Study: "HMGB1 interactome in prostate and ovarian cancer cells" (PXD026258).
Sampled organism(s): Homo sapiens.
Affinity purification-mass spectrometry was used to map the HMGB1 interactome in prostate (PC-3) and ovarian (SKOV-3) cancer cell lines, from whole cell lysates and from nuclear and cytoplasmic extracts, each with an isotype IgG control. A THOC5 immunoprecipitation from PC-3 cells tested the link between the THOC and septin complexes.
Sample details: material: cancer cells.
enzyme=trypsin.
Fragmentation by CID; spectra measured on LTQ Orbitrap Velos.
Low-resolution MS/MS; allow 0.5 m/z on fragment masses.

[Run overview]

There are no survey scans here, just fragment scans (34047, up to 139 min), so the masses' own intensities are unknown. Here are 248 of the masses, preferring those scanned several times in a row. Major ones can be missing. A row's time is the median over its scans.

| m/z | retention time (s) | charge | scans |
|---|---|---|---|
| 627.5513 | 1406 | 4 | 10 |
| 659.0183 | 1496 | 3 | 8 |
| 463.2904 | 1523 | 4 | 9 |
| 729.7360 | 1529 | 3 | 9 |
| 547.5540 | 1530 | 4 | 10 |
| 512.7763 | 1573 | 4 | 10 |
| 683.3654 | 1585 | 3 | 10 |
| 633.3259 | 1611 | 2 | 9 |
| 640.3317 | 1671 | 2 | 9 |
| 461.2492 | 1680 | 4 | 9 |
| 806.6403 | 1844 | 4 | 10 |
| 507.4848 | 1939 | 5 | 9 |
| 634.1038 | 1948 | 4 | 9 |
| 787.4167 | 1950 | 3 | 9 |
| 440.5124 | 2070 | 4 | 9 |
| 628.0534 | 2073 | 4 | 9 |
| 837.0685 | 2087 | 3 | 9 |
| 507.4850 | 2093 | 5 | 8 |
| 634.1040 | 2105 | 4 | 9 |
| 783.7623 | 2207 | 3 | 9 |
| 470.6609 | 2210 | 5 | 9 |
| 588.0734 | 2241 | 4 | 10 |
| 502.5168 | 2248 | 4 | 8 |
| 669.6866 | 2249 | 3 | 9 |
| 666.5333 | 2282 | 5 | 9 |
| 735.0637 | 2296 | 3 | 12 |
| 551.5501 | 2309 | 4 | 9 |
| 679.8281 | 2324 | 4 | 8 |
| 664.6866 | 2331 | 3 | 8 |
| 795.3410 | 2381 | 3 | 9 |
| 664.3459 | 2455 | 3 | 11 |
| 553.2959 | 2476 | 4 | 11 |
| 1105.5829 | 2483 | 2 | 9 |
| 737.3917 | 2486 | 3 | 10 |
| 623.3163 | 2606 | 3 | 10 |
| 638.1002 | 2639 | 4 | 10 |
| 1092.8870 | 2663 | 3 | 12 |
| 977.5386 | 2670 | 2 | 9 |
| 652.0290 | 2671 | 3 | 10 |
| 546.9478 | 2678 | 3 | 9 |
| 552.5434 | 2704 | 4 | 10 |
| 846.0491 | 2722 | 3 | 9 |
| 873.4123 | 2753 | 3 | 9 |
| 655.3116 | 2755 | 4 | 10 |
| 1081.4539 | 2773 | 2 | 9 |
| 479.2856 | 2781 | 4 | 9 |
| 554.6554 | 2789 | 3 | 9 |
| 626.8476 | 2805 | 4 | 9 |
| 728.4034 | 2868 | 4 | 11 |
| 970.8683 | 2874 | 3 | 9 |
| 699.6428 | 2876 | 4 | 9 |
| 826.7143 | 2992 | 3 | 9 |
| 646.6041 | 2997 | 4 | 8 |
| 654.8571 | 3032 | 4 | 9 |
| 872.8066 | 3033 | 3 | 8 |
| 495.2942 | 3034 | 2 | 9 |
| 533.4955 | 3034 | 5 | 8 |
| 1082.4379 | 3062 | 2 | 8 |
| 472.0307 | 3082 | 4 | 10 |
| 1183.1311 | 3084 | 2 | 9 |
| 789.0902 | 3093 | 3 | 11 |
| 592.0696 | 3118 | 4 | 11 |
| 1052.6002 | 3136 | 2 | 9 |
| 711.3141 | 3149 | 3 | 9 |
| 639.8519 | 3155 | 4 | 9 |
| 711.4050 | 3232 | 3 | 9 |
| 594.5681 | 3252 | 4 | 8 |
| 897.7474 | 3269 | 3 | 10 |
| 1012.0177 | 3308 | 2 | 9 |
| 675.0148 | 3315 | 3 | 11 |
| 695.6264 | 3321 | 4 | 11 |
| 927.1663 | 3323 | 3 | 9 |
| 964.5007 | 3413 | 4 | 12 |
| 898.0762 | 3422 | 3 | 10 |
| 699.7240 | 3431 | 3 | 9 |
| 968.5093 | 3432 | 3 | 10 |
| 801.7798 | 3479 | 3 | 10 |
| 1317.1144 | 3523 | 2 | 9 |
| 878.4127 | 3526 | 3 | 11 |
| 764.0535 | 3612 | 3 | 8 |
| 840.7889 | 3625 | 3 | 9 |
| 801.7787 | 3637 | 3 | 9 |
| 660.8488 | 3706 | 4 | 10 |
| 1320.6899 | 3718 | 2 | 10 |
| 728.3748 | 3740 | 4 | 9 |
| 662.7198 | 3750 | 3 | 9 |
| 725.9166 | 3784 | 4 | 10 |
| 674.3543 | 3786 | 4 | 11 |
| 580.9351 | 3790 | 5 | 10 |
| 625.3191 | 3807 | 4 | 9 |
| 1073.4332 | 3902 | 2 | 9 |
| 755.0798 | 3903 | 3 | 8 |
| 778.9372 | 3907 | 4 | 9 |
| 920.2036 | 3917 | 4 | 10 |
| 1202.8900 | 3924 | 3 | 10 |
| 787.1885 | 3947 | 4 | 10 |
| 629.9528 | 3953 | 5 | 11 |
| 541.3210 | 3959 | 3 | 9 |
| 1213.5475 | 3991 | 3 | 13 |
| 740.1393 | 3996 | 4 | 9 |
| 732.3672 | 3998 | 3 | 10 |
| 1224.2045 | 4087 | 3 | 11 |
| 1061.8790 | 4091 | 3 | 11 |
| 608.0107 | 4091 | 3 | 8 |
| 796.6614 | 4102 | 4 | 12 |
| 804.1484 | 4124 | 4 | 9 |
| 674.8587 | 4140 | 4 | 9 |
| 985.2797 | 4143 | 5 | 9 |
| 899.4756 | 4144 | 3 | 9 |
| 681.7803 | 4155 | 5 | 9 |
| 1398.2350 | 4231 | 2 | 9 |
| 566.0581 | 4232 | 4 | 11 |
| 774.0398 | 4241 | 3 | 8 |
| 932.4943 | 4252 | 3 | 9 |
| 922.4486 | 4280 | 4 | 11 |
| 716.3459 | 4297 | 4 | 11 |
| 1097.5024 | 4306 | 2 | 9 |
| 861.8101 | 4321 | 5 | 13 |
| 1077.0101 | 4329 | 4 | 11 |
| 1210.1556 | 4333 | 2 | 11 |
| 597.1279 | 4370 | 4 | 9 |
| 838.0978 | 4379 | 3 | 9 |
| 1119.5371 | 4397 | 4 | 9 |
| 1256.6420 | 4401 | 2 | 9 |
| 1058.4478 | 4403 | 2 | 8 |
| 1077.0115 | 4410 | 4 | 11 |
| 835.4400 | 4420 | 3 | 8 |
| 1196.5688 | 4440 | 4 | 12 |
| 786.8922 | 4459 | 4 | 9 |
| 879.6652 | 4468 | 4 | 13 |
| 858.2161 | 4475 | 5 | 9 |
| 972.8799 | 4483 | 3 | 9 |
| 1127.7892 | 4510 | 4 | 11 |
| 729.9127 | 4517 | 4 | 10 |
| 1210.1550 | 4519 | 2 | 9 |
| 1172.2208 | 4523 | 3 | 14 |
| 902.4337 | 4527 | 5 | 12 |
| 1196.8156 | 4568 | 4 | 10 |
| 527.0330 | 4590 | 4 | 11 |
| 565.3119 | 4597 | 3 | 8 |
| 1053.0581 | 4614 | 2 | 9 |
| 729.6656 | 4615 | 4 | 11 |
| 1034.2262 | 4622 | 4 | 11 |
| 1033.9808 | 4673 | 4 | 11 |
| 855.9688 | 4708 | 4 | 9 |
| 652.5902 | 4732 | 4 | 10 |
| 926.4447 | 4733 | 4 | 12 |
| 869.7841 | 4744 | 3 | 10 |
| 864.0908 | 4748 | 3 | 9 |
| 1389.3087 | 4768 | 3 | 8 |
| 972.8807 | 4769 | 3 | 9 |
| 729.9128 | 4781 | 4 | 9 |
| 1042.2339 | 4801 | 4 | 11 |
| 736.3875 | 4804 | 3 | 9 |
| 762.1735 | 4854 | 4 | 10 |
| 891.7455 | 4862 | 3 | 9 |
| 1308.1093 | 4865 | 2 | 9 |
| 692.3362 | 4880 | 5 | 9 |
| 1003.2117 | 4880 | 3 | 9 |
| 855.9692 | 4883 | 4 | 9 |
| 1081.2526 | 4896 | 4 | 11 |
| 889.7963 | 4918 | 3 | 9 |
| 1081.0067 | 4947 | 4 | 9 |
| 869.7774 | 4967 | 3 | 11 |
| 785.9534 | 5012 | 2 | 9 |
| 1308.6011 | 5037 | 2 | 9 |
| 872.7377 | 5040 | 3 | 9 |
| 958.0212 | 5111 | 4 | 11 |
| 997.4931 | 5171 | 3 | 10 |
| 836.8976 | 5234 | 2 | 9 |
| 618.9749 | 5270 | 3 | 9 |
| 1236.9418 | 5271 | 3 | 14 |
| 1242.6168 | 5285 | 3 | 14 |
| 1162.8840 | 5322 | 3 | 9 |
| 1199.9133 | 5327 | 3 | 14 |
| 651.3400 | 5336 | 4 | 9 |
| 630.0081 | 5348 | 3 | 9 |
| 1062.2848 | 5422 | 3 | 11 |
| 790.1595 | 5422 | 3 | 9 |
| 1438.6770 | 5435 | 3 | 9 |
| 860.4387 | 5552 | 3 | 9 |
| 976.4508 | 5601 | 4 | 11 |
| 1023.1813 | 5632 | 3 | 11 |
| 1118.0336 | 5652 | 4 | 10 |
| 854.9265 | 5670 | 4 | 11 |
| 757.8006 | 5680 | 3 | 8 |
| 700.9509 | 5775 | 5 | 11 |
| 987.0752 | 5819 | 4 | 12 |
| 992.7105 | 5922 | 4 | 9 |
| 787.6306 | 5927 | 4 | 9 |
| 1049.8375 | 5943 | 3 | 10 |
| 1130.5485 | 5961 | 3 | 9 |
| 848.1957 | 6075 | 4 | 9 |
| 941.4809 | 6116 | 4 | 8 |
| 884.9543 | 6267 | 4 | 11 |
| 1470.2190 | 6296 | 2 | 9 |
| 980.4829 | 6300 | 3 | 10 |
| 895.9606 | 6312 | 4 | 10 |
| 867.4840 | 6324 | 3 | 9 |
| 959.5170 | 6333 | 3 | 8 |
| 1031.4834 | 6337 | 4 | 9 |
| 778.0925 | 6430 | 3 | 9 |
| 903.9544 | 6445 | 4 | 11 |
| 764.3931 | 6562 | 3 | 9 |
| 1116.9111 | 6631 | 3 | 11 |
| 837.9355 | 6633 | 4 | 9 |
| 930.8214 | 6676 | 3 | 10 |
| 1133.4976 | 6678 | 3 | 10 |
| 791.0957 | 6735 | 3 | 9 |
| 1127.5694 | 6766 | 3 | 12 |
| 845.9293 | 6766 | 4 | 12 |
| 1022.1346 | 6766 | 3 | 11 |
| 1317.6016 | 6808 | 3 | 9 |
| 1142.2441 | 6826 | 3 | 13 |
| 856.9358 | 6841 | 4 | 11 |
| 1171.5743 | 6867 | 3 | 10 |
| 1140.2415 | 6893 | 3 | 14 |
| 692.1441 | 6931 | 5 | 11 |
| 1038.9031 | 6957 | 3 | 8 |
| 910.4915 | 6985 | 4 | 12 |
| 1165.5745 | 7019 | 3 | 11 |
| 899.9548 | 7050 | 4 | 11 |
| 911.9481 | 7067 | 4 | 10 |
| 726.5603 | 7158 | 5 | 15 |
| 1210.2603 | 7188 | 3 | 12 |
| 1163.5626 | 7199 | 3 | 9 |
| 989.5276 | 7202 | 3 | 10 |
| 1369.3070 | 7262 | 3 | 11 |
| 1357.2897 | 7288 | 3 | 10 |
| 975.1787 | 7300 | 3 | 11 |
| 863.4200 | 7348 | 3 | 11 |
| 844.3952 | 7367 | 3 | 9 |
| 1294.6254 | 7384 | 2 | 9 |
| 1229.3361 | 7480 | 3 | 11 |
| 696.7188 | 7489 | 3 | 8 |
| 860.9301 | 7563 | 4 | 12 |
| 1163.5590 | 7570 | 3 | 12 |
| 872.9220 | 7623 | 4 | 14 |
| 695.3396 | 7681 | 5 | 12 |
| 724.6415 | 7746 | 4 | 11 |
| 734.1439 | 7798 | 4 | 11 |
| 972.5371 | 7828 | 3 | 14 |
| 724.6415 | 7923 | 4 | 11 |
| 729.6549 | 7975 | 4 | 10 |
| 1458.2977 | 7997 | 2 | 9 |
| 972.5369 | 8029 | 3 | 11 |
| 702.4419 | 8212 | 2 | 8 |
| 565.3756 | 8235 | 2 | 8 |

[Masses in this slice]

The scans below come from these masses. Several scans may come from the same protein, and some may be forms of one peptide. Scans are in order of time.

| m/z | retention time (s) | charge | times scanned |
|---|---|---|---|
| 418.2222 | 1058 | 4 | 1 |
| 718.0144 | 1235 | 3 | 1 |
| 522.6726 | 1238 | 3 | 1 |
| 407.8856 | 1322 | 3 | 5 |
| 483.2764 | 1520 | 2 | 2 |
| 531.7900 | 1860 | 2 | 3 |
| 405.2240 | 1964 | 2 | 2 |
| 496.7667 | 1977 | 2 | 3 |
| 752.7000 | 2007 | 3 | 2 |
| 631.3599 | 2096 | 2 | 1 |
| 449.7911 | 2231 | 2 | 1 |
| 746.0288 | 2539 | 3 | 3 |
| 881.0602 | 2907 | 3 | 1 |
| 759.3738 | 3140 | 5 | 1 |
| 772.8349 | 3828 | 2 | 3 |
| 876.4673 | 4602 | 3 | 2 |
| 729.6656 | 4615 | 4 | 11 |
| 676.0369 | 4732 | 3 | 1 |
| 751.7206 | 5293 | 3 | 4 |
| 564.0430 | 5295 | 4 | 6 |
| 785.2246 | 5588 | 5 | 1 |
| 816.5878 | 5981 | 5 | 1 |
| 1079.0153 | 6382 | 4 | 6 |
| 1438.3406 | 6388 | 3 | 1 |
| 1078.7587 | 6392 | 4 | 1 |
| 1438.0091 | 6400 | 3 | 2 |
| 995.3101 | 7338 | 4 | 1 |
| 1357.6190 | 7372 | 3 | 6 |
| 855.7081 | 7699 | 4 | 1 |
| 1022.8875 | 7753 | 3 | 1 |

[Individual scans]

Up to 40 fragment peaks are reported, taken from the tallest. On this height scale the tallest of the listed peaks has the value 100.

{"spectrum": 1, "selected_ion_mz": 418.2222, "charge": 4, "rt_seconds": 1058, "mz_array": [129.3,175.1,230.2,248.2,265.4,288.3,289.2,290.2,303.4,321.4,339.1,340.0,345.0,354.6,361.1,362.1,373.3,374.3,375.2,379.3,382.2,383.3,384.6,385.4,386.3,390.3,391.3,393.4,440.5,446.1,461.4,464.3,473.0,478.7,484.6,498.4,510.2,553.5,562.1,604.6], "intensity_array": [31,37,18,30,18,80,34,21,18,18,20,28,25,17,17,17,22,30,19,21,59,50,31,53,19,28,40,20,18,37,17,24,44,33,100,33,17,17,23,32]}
Peaks accounted for: nothing assigned
Plausible peptides: no peptide assigned

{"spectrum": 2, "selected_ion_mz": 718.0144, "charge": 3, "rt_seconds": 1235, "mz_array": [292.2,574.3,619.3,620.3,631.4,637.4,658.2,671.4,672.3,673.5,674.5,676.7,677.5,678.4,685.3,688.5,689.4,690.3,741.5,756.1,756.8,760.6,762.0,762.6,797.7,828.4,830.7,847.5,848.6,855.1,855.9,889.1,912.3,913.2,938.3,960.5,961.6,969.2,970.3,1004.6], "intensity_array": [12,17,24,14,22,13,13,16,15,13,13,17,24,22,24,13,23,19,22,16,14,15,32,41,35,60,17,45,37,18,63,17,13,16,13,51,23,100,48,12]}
Peaks accounted for: 631.4: y5, 760.6: y6, 847.5: y7, 960.5: y8, 619.3: y10++, 676.7: y11++, 797.7: y13++, 855.1: y14++, 912.3: y15++, 969.2: y16++, 961.6: y8 isotope
Plausible peptides: {"SKNNDLQDNYLSEQNKNK": "secure, 99%"}
Source protein: Leucine zipper protein 1 (LUZP1, Q86V48)

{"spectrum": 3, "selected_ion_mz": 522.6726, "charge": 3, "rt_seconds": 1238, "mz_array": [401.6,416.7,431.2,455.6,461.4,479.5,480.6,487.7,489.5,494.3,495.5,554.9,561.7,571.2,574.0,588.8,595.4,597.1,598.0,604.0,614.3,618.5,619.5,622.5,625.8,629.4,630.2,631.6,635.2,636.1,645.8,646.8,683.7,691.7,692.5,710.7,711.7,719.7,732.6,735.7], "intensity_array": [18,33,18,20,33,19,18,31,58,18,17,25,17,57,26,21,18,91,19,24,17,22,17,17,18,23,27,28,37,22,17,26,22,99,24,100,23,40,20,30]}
Peaks accounted for: 489.5: y4, 732.6: y6, 416.7: y7++, 571.2: y10++, 635.2: y11++, 691.7: y12++, 461.4: y12+++, 622.5: b6, 735.7: b7, 597.1: b11++, 646.8: b12++, 710.7: b13++
Plausible peptides: {"AIIKPVIVDKDVKK": "secure, 99%"}
Source protein: Leucine zipper protein 1 (LUZP1, Q86V48)

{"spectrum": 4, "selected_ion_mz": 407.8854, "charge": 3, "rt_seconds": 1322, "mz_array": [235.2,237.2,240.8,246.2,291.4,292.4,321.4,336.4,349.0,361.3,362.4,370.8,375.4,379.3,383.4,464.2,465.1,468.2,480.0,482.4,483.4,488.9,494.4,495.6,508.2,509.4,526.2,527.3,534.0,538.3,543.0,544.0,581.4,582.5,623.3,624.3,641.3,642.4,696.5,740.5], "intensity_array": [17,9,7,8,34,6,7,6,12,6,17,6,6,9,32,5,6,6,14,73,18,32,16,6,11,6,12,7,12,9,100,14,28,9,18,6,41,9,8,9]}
Peaks accounted for: 246.2: y2, 383.4: y3, 482.4: y4, 581.4: y5, 291.4: y5++, 696.5: y6, 349.0: y6++, 494.4: y9++, 543.0: y10++, 235.2: b2, 379.3: b4, 526.2: b5, 641.3: b6, 321.4: b6++, 740.5: b7, 370.8: b7++, 488.9: b9++, 538.3: b10++, 534.0: y10-H2O++, 361.3: b4-H2O, 508.2: b5-H2O, 623.3: b6-H2O, 480.0: b9-H2O++, 483.4: y4 isotope, 582.5: y5 isotope, 624.3: b6-H2O isotope, 642.4: b6 isotope
Plausible peptides: {"HPGSFDVVHVK": "secure, 99%"}
Source protein: Small ribosomal subunit protein eS4, X isoform (RPS4X, P62701) (or a close relative)

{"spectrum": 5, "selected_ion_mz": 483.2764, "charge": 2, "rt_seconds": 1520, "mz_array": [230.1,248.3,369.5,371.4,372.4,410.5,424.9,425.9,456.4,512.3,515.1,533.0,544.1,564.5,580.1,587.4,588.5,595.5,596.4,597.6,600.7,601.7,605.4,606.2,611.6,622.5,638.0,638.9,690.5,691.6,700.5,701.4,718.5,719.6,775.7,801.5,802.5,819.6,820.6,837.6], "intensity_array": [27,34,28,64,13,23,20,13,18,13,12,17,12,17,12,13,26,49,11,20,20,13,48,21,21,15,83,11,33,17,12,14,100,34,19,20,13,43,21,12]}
Peaks accounted for: 248.3: y2, 595.5: y5, 371.4: b3, 605.4: b5, 718.5: b6, 819.6: b7, 410.5: b7++, 587.4: b5-H2O, 700.5: b6-H2O, 701.4: b6-NH3, 801.5: b7-H2O, 372.4: b3 isotope, 596.4: y5 isotope, 606.2: b5 isotope, 719.6: b6 isotope, 820.6: b7 isotope
Plausible peptides: {"RVDFSITK": "probable, 95%"}
Source protein: Transformer-2 protein homolog beta (TRA2B, P62995)

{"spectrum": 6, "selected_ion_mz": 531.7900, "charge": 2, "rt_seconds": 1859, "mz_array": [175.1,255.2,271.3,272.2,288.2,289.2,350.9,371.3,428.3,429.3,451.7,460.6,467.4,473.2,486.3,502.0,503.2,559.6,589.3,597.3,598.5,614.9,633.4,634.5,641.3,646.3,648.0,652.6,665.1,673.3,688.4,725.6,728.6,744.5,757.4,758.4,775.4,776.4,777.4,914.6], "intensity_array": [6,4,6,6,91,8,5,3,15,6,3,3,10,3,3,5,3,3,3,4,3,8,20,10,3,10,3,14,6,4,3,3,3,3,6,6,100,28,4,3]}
Peaks accounted for: 175.1: y1, 288.2: y2, 467.4: y8++, 775.4: b7, 486.3: b4-H2O, 757.4: b7-H2O, 776.4: b7 isotope
Plausible peptides: {"ERFAGVDIR": "probable, 90%", "RMLTSEGLR": "outside chance, 5%"}
More than one sequence is compatible with the scan.

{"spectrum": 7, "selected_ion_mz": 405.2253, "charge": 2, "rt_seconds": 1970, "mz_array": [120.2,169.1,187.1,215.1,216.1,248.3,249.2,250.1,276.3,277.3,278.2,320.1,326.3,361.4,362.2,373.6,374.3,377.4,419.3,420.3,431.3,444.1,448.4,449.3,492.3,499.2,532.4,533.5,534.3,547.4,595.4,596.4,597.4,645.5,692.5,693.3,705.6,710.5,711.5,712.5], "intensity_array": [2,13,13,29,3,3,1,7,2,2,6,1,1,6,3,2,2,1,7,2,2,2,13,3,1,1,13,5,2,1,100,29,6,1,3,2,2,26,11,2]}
Compared with scan 5, this peptide measures about 156.10 Da lighter. The peaks in common include that scan's y2 and y5. Shifted by that mass: scan 5's b3 to 215.1 (b2 here), b5 to 449.3 (b4 here).
Peaks accounted for: 248.3: y2, 361.4: y3, 448.4: y4, 595.4: y5, 710.5: y6, 215.1: b2, 362.2: b3, 449.3: b4, 692.5: y6-H2O, 187.1: a2, 596.4: y5 isotope, 693.3: y6-H2O isotope, 711.5: y6 isotope
Plausible peptides: {"VDFSITK": "secure, 99%"}
Source protein: Transformer-2 protein homolog beta (TRA2B, P62995)

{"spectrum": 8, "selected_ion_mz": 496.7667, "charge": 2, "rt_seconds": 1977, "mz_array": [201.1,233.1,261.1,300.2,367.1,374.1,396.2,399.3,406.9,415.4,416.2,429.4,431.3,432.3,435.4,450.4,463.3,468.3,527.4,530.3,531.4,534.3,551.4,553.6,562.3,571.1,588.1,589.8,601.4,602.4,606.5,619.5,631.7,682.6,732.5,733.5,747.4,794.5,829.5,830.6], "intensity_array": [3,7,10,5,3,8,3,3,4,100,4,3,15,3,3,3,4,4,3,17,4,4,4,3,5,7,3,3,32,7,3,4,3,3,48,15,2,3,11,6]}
Peaks accounted for: 431.3: y4, 530.3: y5, 601.4: y6, 732.5: y7, 829.5: y8, 415.4: y8++, 463.3: b4, 562.3: b5, 374.1: b3-H2O, 233.1: a2, 534.3: a5, 261.1: b2 or y2, 432.3: y4 isotope, 531.4: y5 isotope, 602.4: y6 isotope, 733.5: y7 isotope, 830.6: y8 isotope
Plausible peptides: {"YPMAVGLNK": "secure, 99%"}
Source protein: Large ribosomal subunit protein eL36 (RPL36, Q9Y3U8)

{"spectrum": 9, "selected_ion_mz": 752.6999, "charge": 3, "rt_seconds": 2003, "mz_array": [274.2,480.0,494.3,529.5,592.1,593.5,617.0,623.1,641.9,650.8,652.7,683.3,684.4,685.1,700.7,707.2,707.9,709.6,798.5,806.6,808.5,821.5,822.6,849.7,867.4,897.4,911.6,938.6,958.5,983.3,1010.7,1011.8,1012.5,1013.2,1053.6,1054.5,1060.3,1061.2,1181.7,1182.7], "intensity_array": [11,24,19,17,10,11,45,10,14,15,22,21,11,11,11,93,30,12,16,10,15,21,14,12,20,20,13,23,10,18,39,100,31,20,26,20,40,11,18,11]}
Compared with scan 4, the neutral mass is about 1034.44 Da heavier. Moved by the same mass, divided by the ion's charge: that scan's y5++ to 808.5 (y15++ here), y9++ to 1011.8 (y19++ here), y10++ to 1060.3 (y20++ here).
Peaks accounted for: 494.3: y4, 867.4: y8, 938.6: y9, 1053.6: y10, 1181.7: y11, 709.6: y13++, 808.5: y15++, 983.3: y18++, 1011.8: y19++, 1060.3: y20++, 707.2: y20+++, 274.2: b3-H2O, 821.5: b8-H2O, 958.5: b9-H2O, 529.5: b10-H2O++, 593.5: b11-H2O++, 822.6: b8-H2O isotope, 1054.5: y10 isotope, 1182.7: y11 isotope
Plausible peptides: {"HPGSFDVVHVKDAN[Deamidated]GNSFATR": "favoured, 80%", "HPGSFDVVHVKDANGN[Deamidated]SFATR": "outside chance, 15%"}
The peaks do not settle the modification site.
Source protein: Small ribosomal subunit protein eS4, X isoform (RPS4X, P62701) (or a close relative)

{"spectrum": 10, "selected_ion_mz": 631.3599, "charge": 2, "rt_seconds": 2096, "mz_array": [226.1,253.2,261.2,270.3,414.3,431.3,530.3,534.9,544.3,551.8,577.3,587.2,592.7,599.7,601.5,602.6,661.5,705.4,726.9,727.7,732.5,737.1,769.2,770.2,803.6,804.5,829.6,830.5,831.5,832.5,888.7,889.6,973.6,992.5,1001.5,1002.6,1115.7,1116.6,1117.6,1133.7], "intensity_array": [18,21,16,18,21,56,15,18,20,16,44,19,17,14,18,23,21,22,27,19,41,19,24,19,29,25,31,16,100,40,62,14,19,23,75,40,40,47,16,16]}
Compared with scan 8, this peptide measures about 269.19 Da heavier. The peaks in common include scan 8's y4, y6, y7 and y8. Shifted by that mass: that scan's b5 to 831.5 (b7 here).
Peaks accounted for: 261.2: y2, 431.3: y4, 601.5: y6, 732.5: y7, 829.6: y8, 992.5: y9, 270.3: b2, 661.5: b5, 831.5: b7, 888.7: b8, 1001.5: b9, 1115.7: b10, 414.3: y4-NH3, 253.2: b2-NH3, 973.6: a9, 530.3: b4 or y5, 830.5: y8 isotope, 832.5: b7 isotope, 889.6: b8 isotope, 1002.6: b9 isotope
Plausible peptides: {"LRYPMAVGLNK": "secure, 99%"}
Source protein: Large ribosomal subunit protein eL36 (RPL36, Q9Y3U8)

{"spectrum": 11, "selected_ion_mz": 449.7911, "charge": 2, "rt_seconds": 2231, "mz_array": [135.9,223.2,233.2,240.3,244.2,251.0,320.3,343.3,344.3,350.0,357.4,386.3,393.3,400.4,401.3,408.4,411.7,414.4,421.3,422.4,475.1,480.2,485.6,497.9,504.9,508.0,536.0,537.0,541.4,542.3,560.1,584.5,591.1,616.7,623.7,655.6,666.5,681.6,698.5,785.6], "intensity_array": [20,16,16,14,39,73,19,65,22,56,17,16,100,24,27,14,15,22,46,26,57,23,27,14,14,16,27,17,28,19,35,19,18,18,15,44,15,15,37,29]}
Peaks accounted for: 244.2: y2, 357.4: y3, 584.5: y5, 698.5: y6, 350.0: y6++, 785.6: y7, 393.3: y7++, 414.4: b4, 655.6: b6, 681.6: y6-NH3, 386.3: a4
Plausible peptides: {"ISNVKIPK": "secure, 99%"}
Source protein: Large ribosomal subunit protein eL6 (RPL6, Q02878)

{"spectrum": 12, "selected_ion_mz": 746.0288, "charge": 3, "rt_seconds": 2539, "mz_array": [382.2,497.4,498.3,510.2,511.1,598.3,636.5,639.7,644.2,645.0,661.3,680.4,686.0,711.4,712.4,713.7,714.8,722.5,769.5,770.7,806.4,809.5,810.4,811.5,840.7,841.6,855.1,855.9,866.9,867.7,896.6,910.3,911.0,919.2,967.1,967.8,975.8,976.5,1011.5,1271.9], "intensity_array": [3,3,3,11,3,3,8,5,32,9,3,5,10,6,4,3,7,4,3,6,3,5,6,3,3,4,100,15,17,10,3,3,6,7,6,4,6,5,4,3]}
Peaks accounted for: 722.5: y6, 809.5: y7, 896.6: y8, 1011.5: y9, 636.5: y11++, 686.0: y12++, 855.1: y16++, 919.2: y17++, 382.2: b4-H2O, 510.2: b5-H2O, 866.9: b17-NH3++ or b9, 511.1: b5-H2O isotope
Plausible peptides: {"EGVNQPAAVVMEDSSPHEALR": "secure, 99%"}
Source protein: Leucine zipper protein 1 (LUZP1, Q86V48)

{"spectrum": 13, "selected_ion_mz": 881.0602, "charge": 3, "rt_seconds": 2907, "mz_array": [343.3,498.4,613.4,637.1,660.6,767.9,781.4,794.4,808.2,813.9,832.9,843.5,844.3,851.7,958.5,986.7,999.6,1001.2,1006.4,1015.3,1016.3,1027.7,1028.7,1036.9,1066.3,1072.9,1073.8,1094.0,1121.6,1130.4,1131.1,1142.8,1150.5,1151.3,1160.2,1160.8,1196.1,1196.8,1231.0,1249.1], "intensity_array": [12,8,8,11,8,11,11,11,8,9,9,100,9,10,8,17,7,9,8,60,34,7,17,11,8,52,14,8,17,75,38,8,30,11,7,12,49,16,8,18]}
Peaks accounted for: 343.3: y3, 1027.7: y10, 637.1: y12++, 767.9: y14++, 832.9: y15++, 986.7: y18++, 1015.3: y19++, 1072.9: y20++, 1130.4: y21++, 843.5: y23+++, 498.4: b5, 613.4: b6, 808.2: b15++, 851.7: b16++
Plausible peptides: {"GGHMDDGGYSMNFNMSSSRGPLPVK": "probable, 90%"}
Source protein: RNA-binding motif protein, X chromosome (RBMX, P38159) (or a close relative)

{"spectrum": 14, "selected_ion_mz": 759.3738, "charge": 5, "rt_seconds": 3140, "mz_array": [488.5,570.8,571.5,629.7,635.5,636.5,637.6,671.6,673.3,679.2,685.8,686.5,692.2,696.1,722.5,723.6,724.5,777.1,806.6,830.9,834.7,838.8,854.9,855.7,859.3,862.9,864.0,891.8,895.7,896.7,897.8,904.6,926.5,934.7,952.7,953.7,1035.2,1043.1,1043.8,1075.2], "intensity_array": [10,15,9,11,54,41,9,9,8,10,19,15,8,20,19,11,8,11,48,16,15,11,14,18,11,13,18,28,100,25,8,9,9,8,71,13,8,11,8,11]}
Peaks accounted for: 488.5: y4, 722.5: y6, 806.6: y15++, 926.5: y26+++, 1043.1: b19++, 696.1: b19+++, 723.6: y6 isotope
Plausible peptides: {"SQENILQGFSTSHKEGVNQPAAVVMEDSSPHEALR": "probable, 90%"}
Source protein: Leucine zipper protein 1 (LUZP1, Q86V48)

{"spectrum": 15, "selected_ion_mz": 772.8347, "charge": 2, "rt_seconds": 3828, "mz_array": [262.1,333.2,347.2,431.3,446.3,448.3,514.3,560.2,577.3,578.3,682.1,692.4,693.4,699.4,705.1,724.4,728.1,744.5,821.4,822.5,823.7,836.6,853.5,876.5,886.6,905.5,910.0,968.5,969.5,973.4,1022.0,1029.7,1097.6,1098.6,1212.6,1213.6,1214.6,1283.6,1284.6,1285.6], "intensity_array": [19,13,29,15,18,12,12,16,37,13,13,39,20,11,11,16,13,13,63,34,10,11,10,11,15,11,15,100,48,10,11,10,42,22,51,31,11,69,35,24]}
Peaks accounted for: 347.2: y3, 446.3: y4, 692.4: y6, 821.4: y7, 968.5: y8, 1097.6: y9, 1212.6: y10, 1283.6: y11, 699.4: y12++, 262.1: b2, 333.2: b3, 448.3: b4, 724.4: b6, 853.5: b7, 431.3: b4-NH3, 560.2: b5-NH3, 577.3: y5 or b5, 693.4: y6 isotope, 822.5: y7 isotope, 969.5: y8 isotope, 1098.6: y9 isotope, 1213.6: y10 isotope, 1284.6: y11 isotope
Plausible peptides: {"FNADEFEDMVAEK": "secure, 99%"}
Source protein: Large ribosomal subunit protein uL16 (RPL10, P27635)

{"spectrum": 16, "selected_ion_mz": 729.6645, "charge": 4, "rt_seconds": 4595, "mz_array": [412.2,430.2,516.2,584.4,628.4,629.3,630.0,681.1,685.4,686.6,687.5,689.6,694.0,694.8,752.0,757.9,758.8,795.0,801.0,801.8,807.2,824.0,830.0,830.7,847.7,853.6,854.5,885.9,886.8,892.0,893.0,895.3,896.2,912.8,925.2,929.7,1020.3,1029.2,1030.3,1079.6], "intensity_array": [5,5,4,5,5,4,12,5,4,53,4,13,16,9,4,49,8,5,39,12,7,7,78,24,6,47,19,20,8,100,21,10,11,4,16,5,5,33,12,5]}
Peaks accounted for: 830.0: y15++, 757.9: b16++
Plausible peptides: {"GALGATPQLMAVFGSLSLYALGLLLPWR": "uncertain, 55%", "other": "uncertain, 45%"}
Source protein: Solute carrier family 2, facilitated glucose transporter member 6 (SLC2A6, Q9UGQ3), if the peptide is right

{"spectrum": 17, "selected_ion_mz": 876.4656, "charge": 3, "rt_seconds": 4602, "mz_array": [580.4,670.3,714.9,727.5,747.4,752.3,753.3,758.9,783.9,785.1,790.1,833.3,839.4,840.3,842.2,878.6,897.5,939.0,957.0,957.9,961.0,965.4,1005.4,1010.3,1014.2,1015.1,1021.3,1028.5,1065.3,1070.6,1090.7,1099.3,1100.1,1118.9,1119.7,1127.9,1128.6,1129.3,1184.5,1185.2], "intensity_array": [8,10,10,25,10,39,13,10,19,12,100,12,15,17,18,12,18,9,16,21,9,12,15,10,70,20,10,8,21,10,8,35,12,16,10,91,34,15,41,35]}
Peaks accounted for: 580.4: y5, 727.5: y6, 897.5: y8, 670.3: y12++, 842.2: y15++, 957.0: y17++, 1014.2: y18++, 1070.6: y19++, 1099.3: y20++, 1127.9: y21++, 752.3: y21+++, 1184.5: y22++, 790.1: y22+++, 1028.5: b10-H2O
Plausible peptides: {"LFIGGLNTETNEKALEAVFGKYGR": "probable, 90%"}
Source protein: RNA-binding motif protein, X chromosome (RBMX, P38159)

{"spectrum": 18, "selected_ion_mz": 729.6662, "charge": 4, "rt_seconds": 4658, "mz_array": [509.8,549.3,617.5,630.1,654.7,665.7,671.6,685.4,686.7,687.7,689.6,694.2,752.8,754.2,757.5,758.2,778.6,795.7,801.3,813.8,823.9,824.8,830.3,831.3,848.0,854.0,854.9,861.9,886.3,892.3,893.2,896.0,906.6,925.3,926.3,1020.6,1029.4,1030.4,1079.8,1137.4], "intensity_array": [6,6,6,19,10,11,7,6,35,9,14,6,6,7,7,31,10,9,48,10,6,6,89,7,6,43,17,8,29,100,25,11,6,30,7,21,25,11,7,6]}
Peaks accounted for: 830.3: y15++, 1020.6: y9-H2O, 758.2: b16++ or y13++, 801.3: b17++ or y14++
Plausible peptides: {"GALGATPQLMAVFGSLSLYALGLLLPWR": "uncertain, 60%", "other": "uncertain, 40%"}
Source protein: Solute carrier family 2, facilitated glucose transporter member 6 (SLC2A6, Q9UGQ3), if the peptide is right

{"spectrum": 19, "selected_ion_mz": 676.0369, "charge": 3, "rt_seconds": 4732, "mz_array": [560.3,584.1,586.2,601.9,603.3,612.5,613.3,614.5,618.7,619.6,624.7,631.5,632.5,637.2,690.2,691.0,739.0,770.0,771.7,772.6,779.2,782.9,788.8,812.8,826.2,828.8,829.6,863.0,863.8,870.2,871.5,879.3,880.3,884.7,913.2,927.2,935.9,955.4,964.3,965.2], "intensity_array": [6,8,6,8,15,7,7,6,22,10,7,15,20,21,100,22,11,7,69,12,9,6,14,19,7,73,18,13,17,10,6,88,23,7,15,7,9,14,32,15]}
Peaks accounted for: 690.2: y13++, 771.7: y14++, 828.8: y15++, 879.3: y16++, 935.9: y17++, 964.3: y18++
Plausible peptides: {"VGLTNYAAAYCTGLLLARR": "probable, 90%"}
Source protein: Large ribosomal subunit protein uL18 (RPL5, P46777)

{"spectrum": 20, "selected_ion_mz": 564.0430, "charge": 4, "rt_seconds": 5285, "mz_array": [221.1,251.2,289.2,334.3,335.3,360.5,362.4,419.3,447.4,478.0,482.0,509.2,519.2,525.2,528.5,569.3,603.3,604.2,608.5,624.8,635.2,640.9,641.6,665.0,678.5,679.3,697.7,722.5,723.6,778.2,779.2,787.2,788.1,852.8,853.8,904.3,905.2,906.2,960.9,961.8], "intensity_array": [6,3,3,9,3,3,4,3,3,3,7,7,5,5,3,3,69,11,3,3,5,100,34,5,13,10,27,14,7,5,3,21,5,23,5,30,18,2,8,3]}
Peaks accounted for: 608.5: y10++, 665.0: y11++, 722.5: y12++, 787.2: y13++, 852.8: y14++, 904.3: y15++, 603.3: y15+++, 960.9: y16++, 640.9: y16+++, 678.5: y17+++, 697.7: y18+++, 221.1: b2, 334.3: b3, 447.4: b4
Plausible peptides: {"YGIICMEDLIHEIYTVGKR": "probable, 90%"}
Source protein: Large ribosomal subunit protein uL30 (RPL7, P18124)

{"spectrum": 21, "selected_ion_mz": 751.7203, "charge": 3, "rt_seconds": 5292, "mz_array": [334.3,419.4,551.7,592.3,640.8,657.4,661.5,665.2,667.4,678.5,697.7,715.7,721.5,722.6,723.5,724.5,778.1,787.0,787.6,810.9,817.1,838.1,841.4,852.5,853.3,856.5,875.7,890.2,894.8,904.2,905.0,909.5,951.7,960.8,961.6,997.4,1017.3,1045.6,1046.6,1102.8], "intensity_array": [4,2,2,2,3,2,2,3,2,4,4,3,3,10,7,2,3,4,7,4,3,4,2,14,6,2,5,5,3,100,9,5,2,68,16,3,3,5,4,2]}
Same neutral mass as scan 20, at another charge and at about the same time. The peaks in common include that scan's b3, y12++, y13++, y14++, y15++ and y16++.
Peaks accounted for: 1102.8: y9, 551.7: y9++, 722.6: y12++, 787.0: y13++, 852.5: y14++, 904.2: y15++, 960.8: y16++, 1045.6: y18++, 334.3: b3
Plausible peptides: {"YGIICMEDLIHEIYTVGKR": "probable, 90%"}
Source protein: Large ribosomal subunit protein uL30 (RPL7, P18124)

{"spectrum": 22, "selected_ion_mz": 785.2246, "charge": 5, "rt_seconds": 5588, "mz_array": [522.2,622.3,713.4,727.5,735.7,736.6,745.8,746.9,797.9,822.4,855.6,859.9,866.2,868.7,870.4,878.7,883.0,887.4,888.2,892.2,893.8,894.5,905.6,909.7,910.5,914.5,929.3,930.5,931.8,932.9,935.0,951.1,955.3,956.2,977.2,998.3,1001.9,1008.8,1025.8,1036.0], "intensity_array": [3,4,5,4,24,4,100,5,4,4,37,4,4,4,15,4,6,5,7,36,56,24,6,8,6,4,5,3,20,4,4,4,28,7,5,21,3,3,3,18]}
Peaks accounted for: 735.7: y12++, 892.2: y15++, 745.8: y19+++, 855.6: y22+++, 893.8: y23+++, 955.3: y25+++, 998.3: y26+++, 1036.0: y27+++
Plausible peptides: {"DGNASGTTLLEALDCILPPTRPTDKPLRLPLQDVYK with an M+1 precursor": "uncertain, 45%", "QALSTATATVSVGKFRGRPVSLWELLFSEAISSEQR": "outside chance, 15%", "other": "uncertain, 40%"}
Source protein: Elongation factor 1-alpha 1 (EEF1A1, P68104) (or a close relative), if the peptide is right

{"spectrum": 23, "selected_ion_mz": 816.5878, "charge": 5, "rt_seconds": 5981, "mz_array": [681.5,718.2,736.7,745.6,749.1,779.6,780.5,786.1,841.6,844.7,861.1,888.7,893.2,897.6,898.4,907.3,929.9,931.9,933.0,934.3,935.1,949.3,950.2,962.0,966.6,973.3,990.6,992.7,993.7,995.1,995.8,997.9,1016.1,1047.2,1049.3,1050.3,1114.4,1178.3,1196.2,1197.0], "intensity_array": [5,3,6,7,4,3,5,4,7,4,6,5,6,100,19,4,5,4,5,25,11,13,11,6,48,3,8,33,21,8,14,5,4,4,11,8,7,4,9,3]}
Peaks accounted for: 949.3: y17++, 992.7: y18++, 1049.3: y19++, 1196.2: y32+++, 1047.2: b18++
Plausible peptides: {"VDEFPLCGHMVSDEYEQLSSEALEAARICANKYMVK with an M+3 precursor": "uncertain, 55%", "VDEFPLCGHMVSDEYEQLSSEALEAARICAN[+0.9840]KYMVK with an M+2 precursor": "outside chance, 5%", "other": "uncertain, 40%"}
The extra dalton could be deamidation or an isotope peak.
Source protein: Large ribosomal subunit protein uL16 (RPL10, P27635), if the peptide is right

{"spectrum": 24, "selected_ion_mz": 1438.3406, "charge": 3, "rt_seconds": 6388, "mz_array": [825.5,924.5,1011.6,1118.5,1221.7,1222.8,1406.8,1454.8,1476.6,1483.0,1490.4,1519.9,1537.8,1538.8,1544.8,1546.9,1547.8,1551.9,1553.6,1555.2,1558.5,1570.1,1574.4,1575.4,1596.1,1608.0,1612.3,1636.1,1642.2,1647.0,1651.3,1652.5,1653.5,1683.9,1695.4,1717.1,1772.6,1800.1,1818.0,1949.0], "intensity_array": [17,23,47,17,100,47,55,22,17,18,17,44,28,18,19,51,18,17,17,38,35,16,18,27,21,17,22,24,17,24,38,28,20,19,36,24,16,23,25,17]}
Peaks accounted for: 825.5: y6, 924.5: y7, 1011.6: y8, 1221.7: y10, 1406.8: y12, 1537.8: y13, 1118.5: y20++, 1818.0: b16, 1949.0: b17, 1483.0: b27++, 1546.9: b28++, 1695.4: b31++, 1222.8: y10 isotope, 1538.8: y13 isotope
Plausible peptides: {"GYTLVEYETYKEAQAAMEGLN[+0.9840]GQDLMGQPISVDWCFVR": "favoured, 80%", "GYTLVEYETYKEAQAAMEGLNGQ[+0.9840]DLMGQPISVDWCFVR": "outside chance, 5%", "other": "outside chance, 15%"}
The peaks do not settle the modification site.
Source protein: RNA-binding protein 8A (RBM8A, Q9Y5S9)

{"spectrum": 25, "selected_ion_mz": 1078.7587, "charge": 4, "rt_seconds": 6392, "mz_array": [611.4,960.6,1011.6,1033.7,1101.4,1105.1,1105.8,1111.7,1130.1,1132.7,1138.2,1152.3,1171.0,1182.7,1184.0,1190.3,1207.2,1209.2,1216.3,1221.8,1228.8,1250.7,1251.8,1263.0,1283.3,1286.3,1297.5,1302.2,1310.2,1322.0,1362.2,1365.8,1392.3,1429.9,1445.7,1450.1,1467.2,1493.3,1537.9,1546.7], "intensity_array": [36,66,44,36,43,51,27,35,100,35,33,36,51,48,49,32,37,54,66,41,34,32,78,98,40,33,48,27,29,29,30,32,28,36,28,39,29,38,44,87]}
Peaks accounted for: 1011.6: y8, 1221.8: y10, 1537.9: y13, 1182.7: y21++, 1310.2: y24-H2O++
Plausible peptides: {"GYTLVEYETYKEAQAAMEGLNGQDLMGQPISVDWCFVR": "uncertain, 60%", "other": "uncertain, 40%"}
Source protein: RNA-binding protein 8A (RBM8A, Q9Y5S9), if the peptide is right

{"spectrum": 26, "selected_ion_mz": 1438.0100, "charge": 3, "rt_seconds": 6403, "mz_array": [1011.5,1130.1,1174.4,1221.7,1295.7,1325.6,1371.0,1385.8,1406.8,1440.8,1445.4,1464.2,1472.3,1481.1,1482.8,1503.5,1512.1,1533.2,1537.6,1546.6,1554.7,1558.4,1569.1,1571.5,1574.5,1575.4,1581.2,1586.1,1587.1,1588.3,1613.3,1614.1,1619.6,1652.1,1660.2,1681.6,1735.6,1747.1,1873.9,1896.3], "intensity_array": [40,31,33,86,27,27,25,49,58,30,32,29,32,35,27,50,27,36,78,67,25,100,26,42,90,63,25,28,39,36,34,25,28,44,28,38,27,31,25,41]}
Peaks accounted for: 1011.5: y8, 1221.7: y10, 1406.8: y12, 1747.1: b15, 1546.6: b28++, 1586.1: b29-H2O++, 1537.6: y13 or b28-H2O++, 1735.6: b32-H2O++ or y31-NH3++
Plausible peptides: {"GYTLVEYETYKEAQAAMEGLNGQDLMGQPISVDWCFVR": "uncertain, 60%", "other": "uncertain, 40%"}
Source protein: RNA-binding protein 8A (RBM8A, Q9Y5S9), if the peptide is right

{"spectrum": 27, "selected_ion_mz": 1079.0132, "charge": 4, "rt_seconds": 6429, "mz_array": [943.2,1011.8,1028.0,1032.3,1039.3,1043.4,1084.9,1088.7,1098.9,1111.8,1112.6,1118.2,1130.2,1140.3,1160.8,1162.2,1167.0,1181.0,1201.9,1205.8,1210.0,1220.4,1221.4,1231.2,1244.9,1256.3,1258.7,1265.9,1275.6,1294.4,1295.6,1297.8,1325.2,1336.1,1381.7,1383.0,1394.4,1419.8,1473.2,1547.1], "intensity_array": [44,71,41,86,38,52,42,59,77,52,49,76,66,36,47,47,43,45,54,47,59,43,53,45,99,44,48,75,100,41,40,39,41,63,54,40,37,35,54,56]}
Peaks accounted for: nothing assigned
Plausible peptides: no reliable match

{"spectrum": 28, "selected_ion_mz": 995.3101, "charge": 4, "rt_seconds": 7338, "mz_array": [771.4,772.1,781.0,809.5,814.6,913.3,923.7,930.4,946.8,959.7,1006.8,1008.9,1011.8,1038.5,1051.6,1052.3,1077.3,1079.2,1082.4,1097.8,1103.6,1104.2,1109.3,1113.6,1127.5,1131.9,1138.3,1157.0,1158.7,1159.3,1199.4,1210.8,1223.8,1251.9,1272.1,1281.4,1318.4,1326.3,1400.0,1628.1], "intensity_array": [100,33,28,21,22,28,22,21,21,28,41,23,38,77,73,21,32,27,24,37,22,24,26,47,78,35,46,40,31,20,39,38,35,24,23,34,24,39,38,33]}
Peaks accounted for: nothing assigned
Plausible peptides: no confident match

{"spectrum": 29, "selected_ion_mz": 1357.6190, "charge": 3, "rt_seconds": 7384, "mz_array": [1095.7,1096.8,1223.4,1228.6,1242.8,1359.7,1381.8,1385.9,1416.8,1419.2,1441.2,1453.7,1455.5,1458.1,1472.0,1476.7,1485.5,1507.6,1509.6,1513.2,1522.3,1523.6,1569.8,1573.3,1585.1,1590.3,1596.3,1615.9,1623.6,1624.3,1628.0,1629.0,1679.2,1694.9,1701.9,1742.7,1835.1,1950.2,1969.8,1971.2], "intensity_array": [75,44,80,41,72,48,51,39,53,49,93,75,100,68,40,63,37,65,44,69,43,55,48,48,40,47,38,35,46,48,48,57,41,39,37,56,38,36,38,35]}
Peaks accounted for: 1095.7: y9, 1242.8: y10, 1629.0: y14, 1628.0: b15, 1096.8: y9 isotope
Plausible peptides: {"SLGQNPTEAELQDMINEVDADGN[Deamidated]GTIDFPEFLTMMAR": "outside chance, 20%", "SLGQN[Deamidated]PTEAELQDMINEVDADGNGTIDFPEFLTMMAR": "outside chance, 5%", "SLGQNPTEAELQDMIN[Deamidated]EVDADGNGTIDFPEFLTMMAR": "outside chance, 5%", "other": "favoured, 70%"}
The peaks do not settle the modification site.
Source protein: Calmodulin-1 (CALM1, P0DP23), if the peptide is right

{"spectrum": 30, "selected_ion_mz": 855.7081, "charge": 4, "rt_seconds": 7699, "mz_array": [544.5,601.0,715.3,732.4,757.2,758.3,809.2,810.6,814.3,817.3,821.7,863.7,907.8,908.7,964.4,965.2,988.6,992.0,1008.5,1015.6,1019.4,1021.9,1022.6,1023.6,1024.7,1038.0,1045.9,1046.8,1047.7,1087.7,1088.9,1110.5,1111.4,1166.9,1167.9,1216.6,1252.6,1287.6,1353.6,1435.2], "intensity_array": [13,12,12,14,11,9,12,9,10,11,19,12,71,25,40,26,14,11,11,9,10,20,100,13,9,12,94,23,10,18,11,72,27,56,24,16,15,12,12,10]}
Peaks accounted for: 732.4: y6, 907.8: y17++, 964.4: y18++, 1110.5: y20++, 1166.9: y21++, 1216.6: y22++, 1353.6: y25++, 1435.2: y26++, 1022.6: y28+++, 715.3: b8, 988.6: b11, 1087.7: b12, 544.5: b12++, 1045.9: y19++ or y29+++, 1252.6: y23++ or b25++, 1287.6: y12 or y24++, 1088.9: b12 isotope
Plausible peptides: {"VGAGAPVYMAAVLEYLTAEILELAGNAARDN[Deamidated]KK": "outside chance, 10%", "VGAGAPVYMAAVLEYLTAEILELAGN[Deamidated]AARDNKK": "outside chance, 10%", "VGAGAPVYMAAVLEYLTAEILELAGNAAR[Deamidated]DNKK": "outside chance, 10%", "other": "favoured, 70%"}
The peaks do not settle the modification site.
Source protein: Histone H2A type 2-A (H2AC18, Q6FI13) (or a close relative), if the peptide is right

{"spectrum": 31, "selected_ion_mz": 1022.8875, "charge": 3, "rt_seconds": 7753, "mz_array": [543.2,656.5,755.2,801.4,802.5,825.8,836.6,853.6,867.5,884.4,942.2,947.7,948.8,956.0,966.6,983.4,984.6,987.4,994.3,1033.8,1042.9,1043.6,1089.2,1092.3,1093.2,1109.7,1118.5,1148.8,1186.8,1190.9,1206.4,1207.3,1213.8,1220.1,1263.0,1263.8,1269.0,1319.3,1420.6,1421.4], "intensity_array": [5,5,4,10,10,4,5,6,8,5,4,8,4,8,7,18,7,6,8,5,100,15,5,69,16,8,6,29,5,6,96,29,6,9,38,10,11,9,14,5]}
Peaks accounted for: 1213.8: y11, 994.3: y18++, 1042.9: y19++, 1092.3: y20++, 1148.8: y21++, 1206.4: y22++, 1263.0: y23++, 1319.3: y24++, 1420.6: y26++, 543.2: b5, 656.5: b6, 884.4: b8, 983.4: b9, 1109.7: y10-NH3, 867.5: b8-NH3, 966.6: b9-NH3, 984.6: b9 isotope
Plausible peptides: {"NLSDLIDLVPSLCEDLLSSVDQPLKIAR": "probable, 90%"}
Source protein: F-actin-capping protein subunit beta (CAPZB, P47756)

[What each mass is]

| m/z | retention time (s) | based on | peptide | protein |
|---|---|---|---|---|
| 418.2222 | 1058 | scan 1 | unknown | - |
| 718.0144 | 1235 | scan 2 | SKNNDLQDNYLSEQNKNK | LUZP1 |
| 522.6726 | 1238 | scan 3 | AIIKPVIVDKDVKK | LUZP1 |
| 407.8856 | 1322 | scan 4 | HPGSFDVVHVK | RPS4X (or a close relative) |
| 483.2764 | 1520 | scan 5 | RVDFSITK | TRA2B |
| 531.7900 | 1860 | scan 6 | ERFAGVDIR | - |
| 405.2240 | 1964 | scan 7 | VDFSITK | TRA2B |
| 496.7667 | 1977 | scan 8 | YPMAVGLNK | RPL36 |
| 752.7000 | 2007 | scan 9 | HPGSFDVVHVKDAN[Deamidated]GNSFATR (site uncertain) | RPS4X (or a close relative) |
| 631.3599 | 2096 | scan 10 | LRYPMAVGLNK | RPL36 |
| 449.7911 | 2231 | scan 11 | ISNVKIPK | RPL6 |
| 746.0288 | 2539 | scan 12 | EGVNQPAAVVMEDSSPHEALR | LUZP1 |
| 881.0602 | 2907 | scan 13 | GGHMDDGGYSMNFNMSSSRGPLPVK | RBMX (or a close relative) |
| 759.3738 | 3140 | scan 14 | SQENILQGFSTSHKEGVNQPAAVVMEDSSPHEALR | LUZP1 |
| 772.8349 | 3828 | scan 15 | FNADEFEDMVAEK | RPL10 |
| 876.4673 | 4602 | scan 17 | LFIGGLNTETNEKALEAVFGKYGR | RBMX |
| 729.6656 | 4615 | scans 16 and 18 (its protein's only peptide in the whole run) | GALGATPQLMAVFGSLSLYALGLLLPWR (uncertain) | SLC2A6, if the peptide is right (rests on one peptide) |
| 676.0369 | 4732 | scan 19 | VGLTNYAAAYCTGLLLARR | RPL5 |
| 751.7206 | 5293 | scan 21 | YGIICMEDLIHEIYTVGKR | RPL7 |
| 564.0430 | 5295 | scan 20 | YGIICMEDLIHEIYTVGKR | RPL7 |
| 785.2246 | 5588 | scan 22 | DGNASGTTLLEALDCILPPTRPTDKPLRLPLQDVYK with an M+1 precursor (only a guess) | EEF1A1 (or a close relative), if the peptide is right |
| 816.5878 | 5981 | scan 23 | VDEFPLCGHMVSDEYEQLSSEALEAARICANKYMVK with an M+3 precursor (uncertain) | RPL10, if the peptide is right |
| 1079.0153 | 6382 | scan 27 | unknown | - |
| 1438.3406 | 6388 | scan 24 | GYTLVEYETYKEAQAAMEGLN[+0.9840]GQDLMGQPISVDWCFVR (site uncertain) | RBM8A |
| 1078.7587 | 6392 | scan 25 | GYTLVEYETYKEAQAAMEGLNGQDLMGQPISVDWCFVR (uncertain) | RBM8A, if the peptide is right |
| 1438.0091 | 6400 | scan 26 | GYTLVEYETYKEAQAAMEGLNGQDLMGQPISVDWCFVR (uncertain) | RBM8A, if the peptide is right |
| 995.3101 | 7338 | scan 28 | unknown | - |
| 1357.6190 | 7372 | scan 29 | SLGQNPTEAELQDMINEVDADGN[Deamidated]GTIDFPEFLTMMAR (only a guess) | CALM1, if the peptide is right |
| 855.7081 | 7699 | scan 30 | VGAGAPVYMAAVLEYLTAEILELAGNAARDN[Deamidated]KK (only a guess) | H2AC18 (or a close relative), if the peptide is right |
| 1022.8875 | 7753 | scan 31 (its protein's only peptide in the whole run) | NLSDLIDLVPSLCEDLLSSVDQPLKIAR | CAPZB (rests on one peptide) |

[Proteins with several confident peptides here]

- Scans 2, 3, 12 and 14: 4 peptides of Leucine zipper protein 1 (LUZP1, Q86V48). These scans cover residues 317-334, 611-645 and 754-767 of its 1076 residues.
- Scans 4 and 9: 2 peptides of Small ribosomal subunit protein eS4, X isoform (RPS4X, P62701). These scans cover residues 201-221 of its 263 residues. Each could also come from a close relative.
- Scans 5 and 7: 2 peptides of Transformer-2 protein homolog beta (TRA2B, P62995). These scans cover residues 190-197 of its 288 residues.
- Scans 8 and 10: 2 peptides of Large ribosomal subunit protein eL36 (RPL36, Q9Y3U8). These scans cover residues 3-13 of its 105 residues.
- Scans 13 and 17: 2 peptides of RNA-binding motif protein, X chromosome (RBMX, P38159). These scans cover residues 10-33 and 126-150 of its 391 residues. 1 of the peptides could also come from a close relative.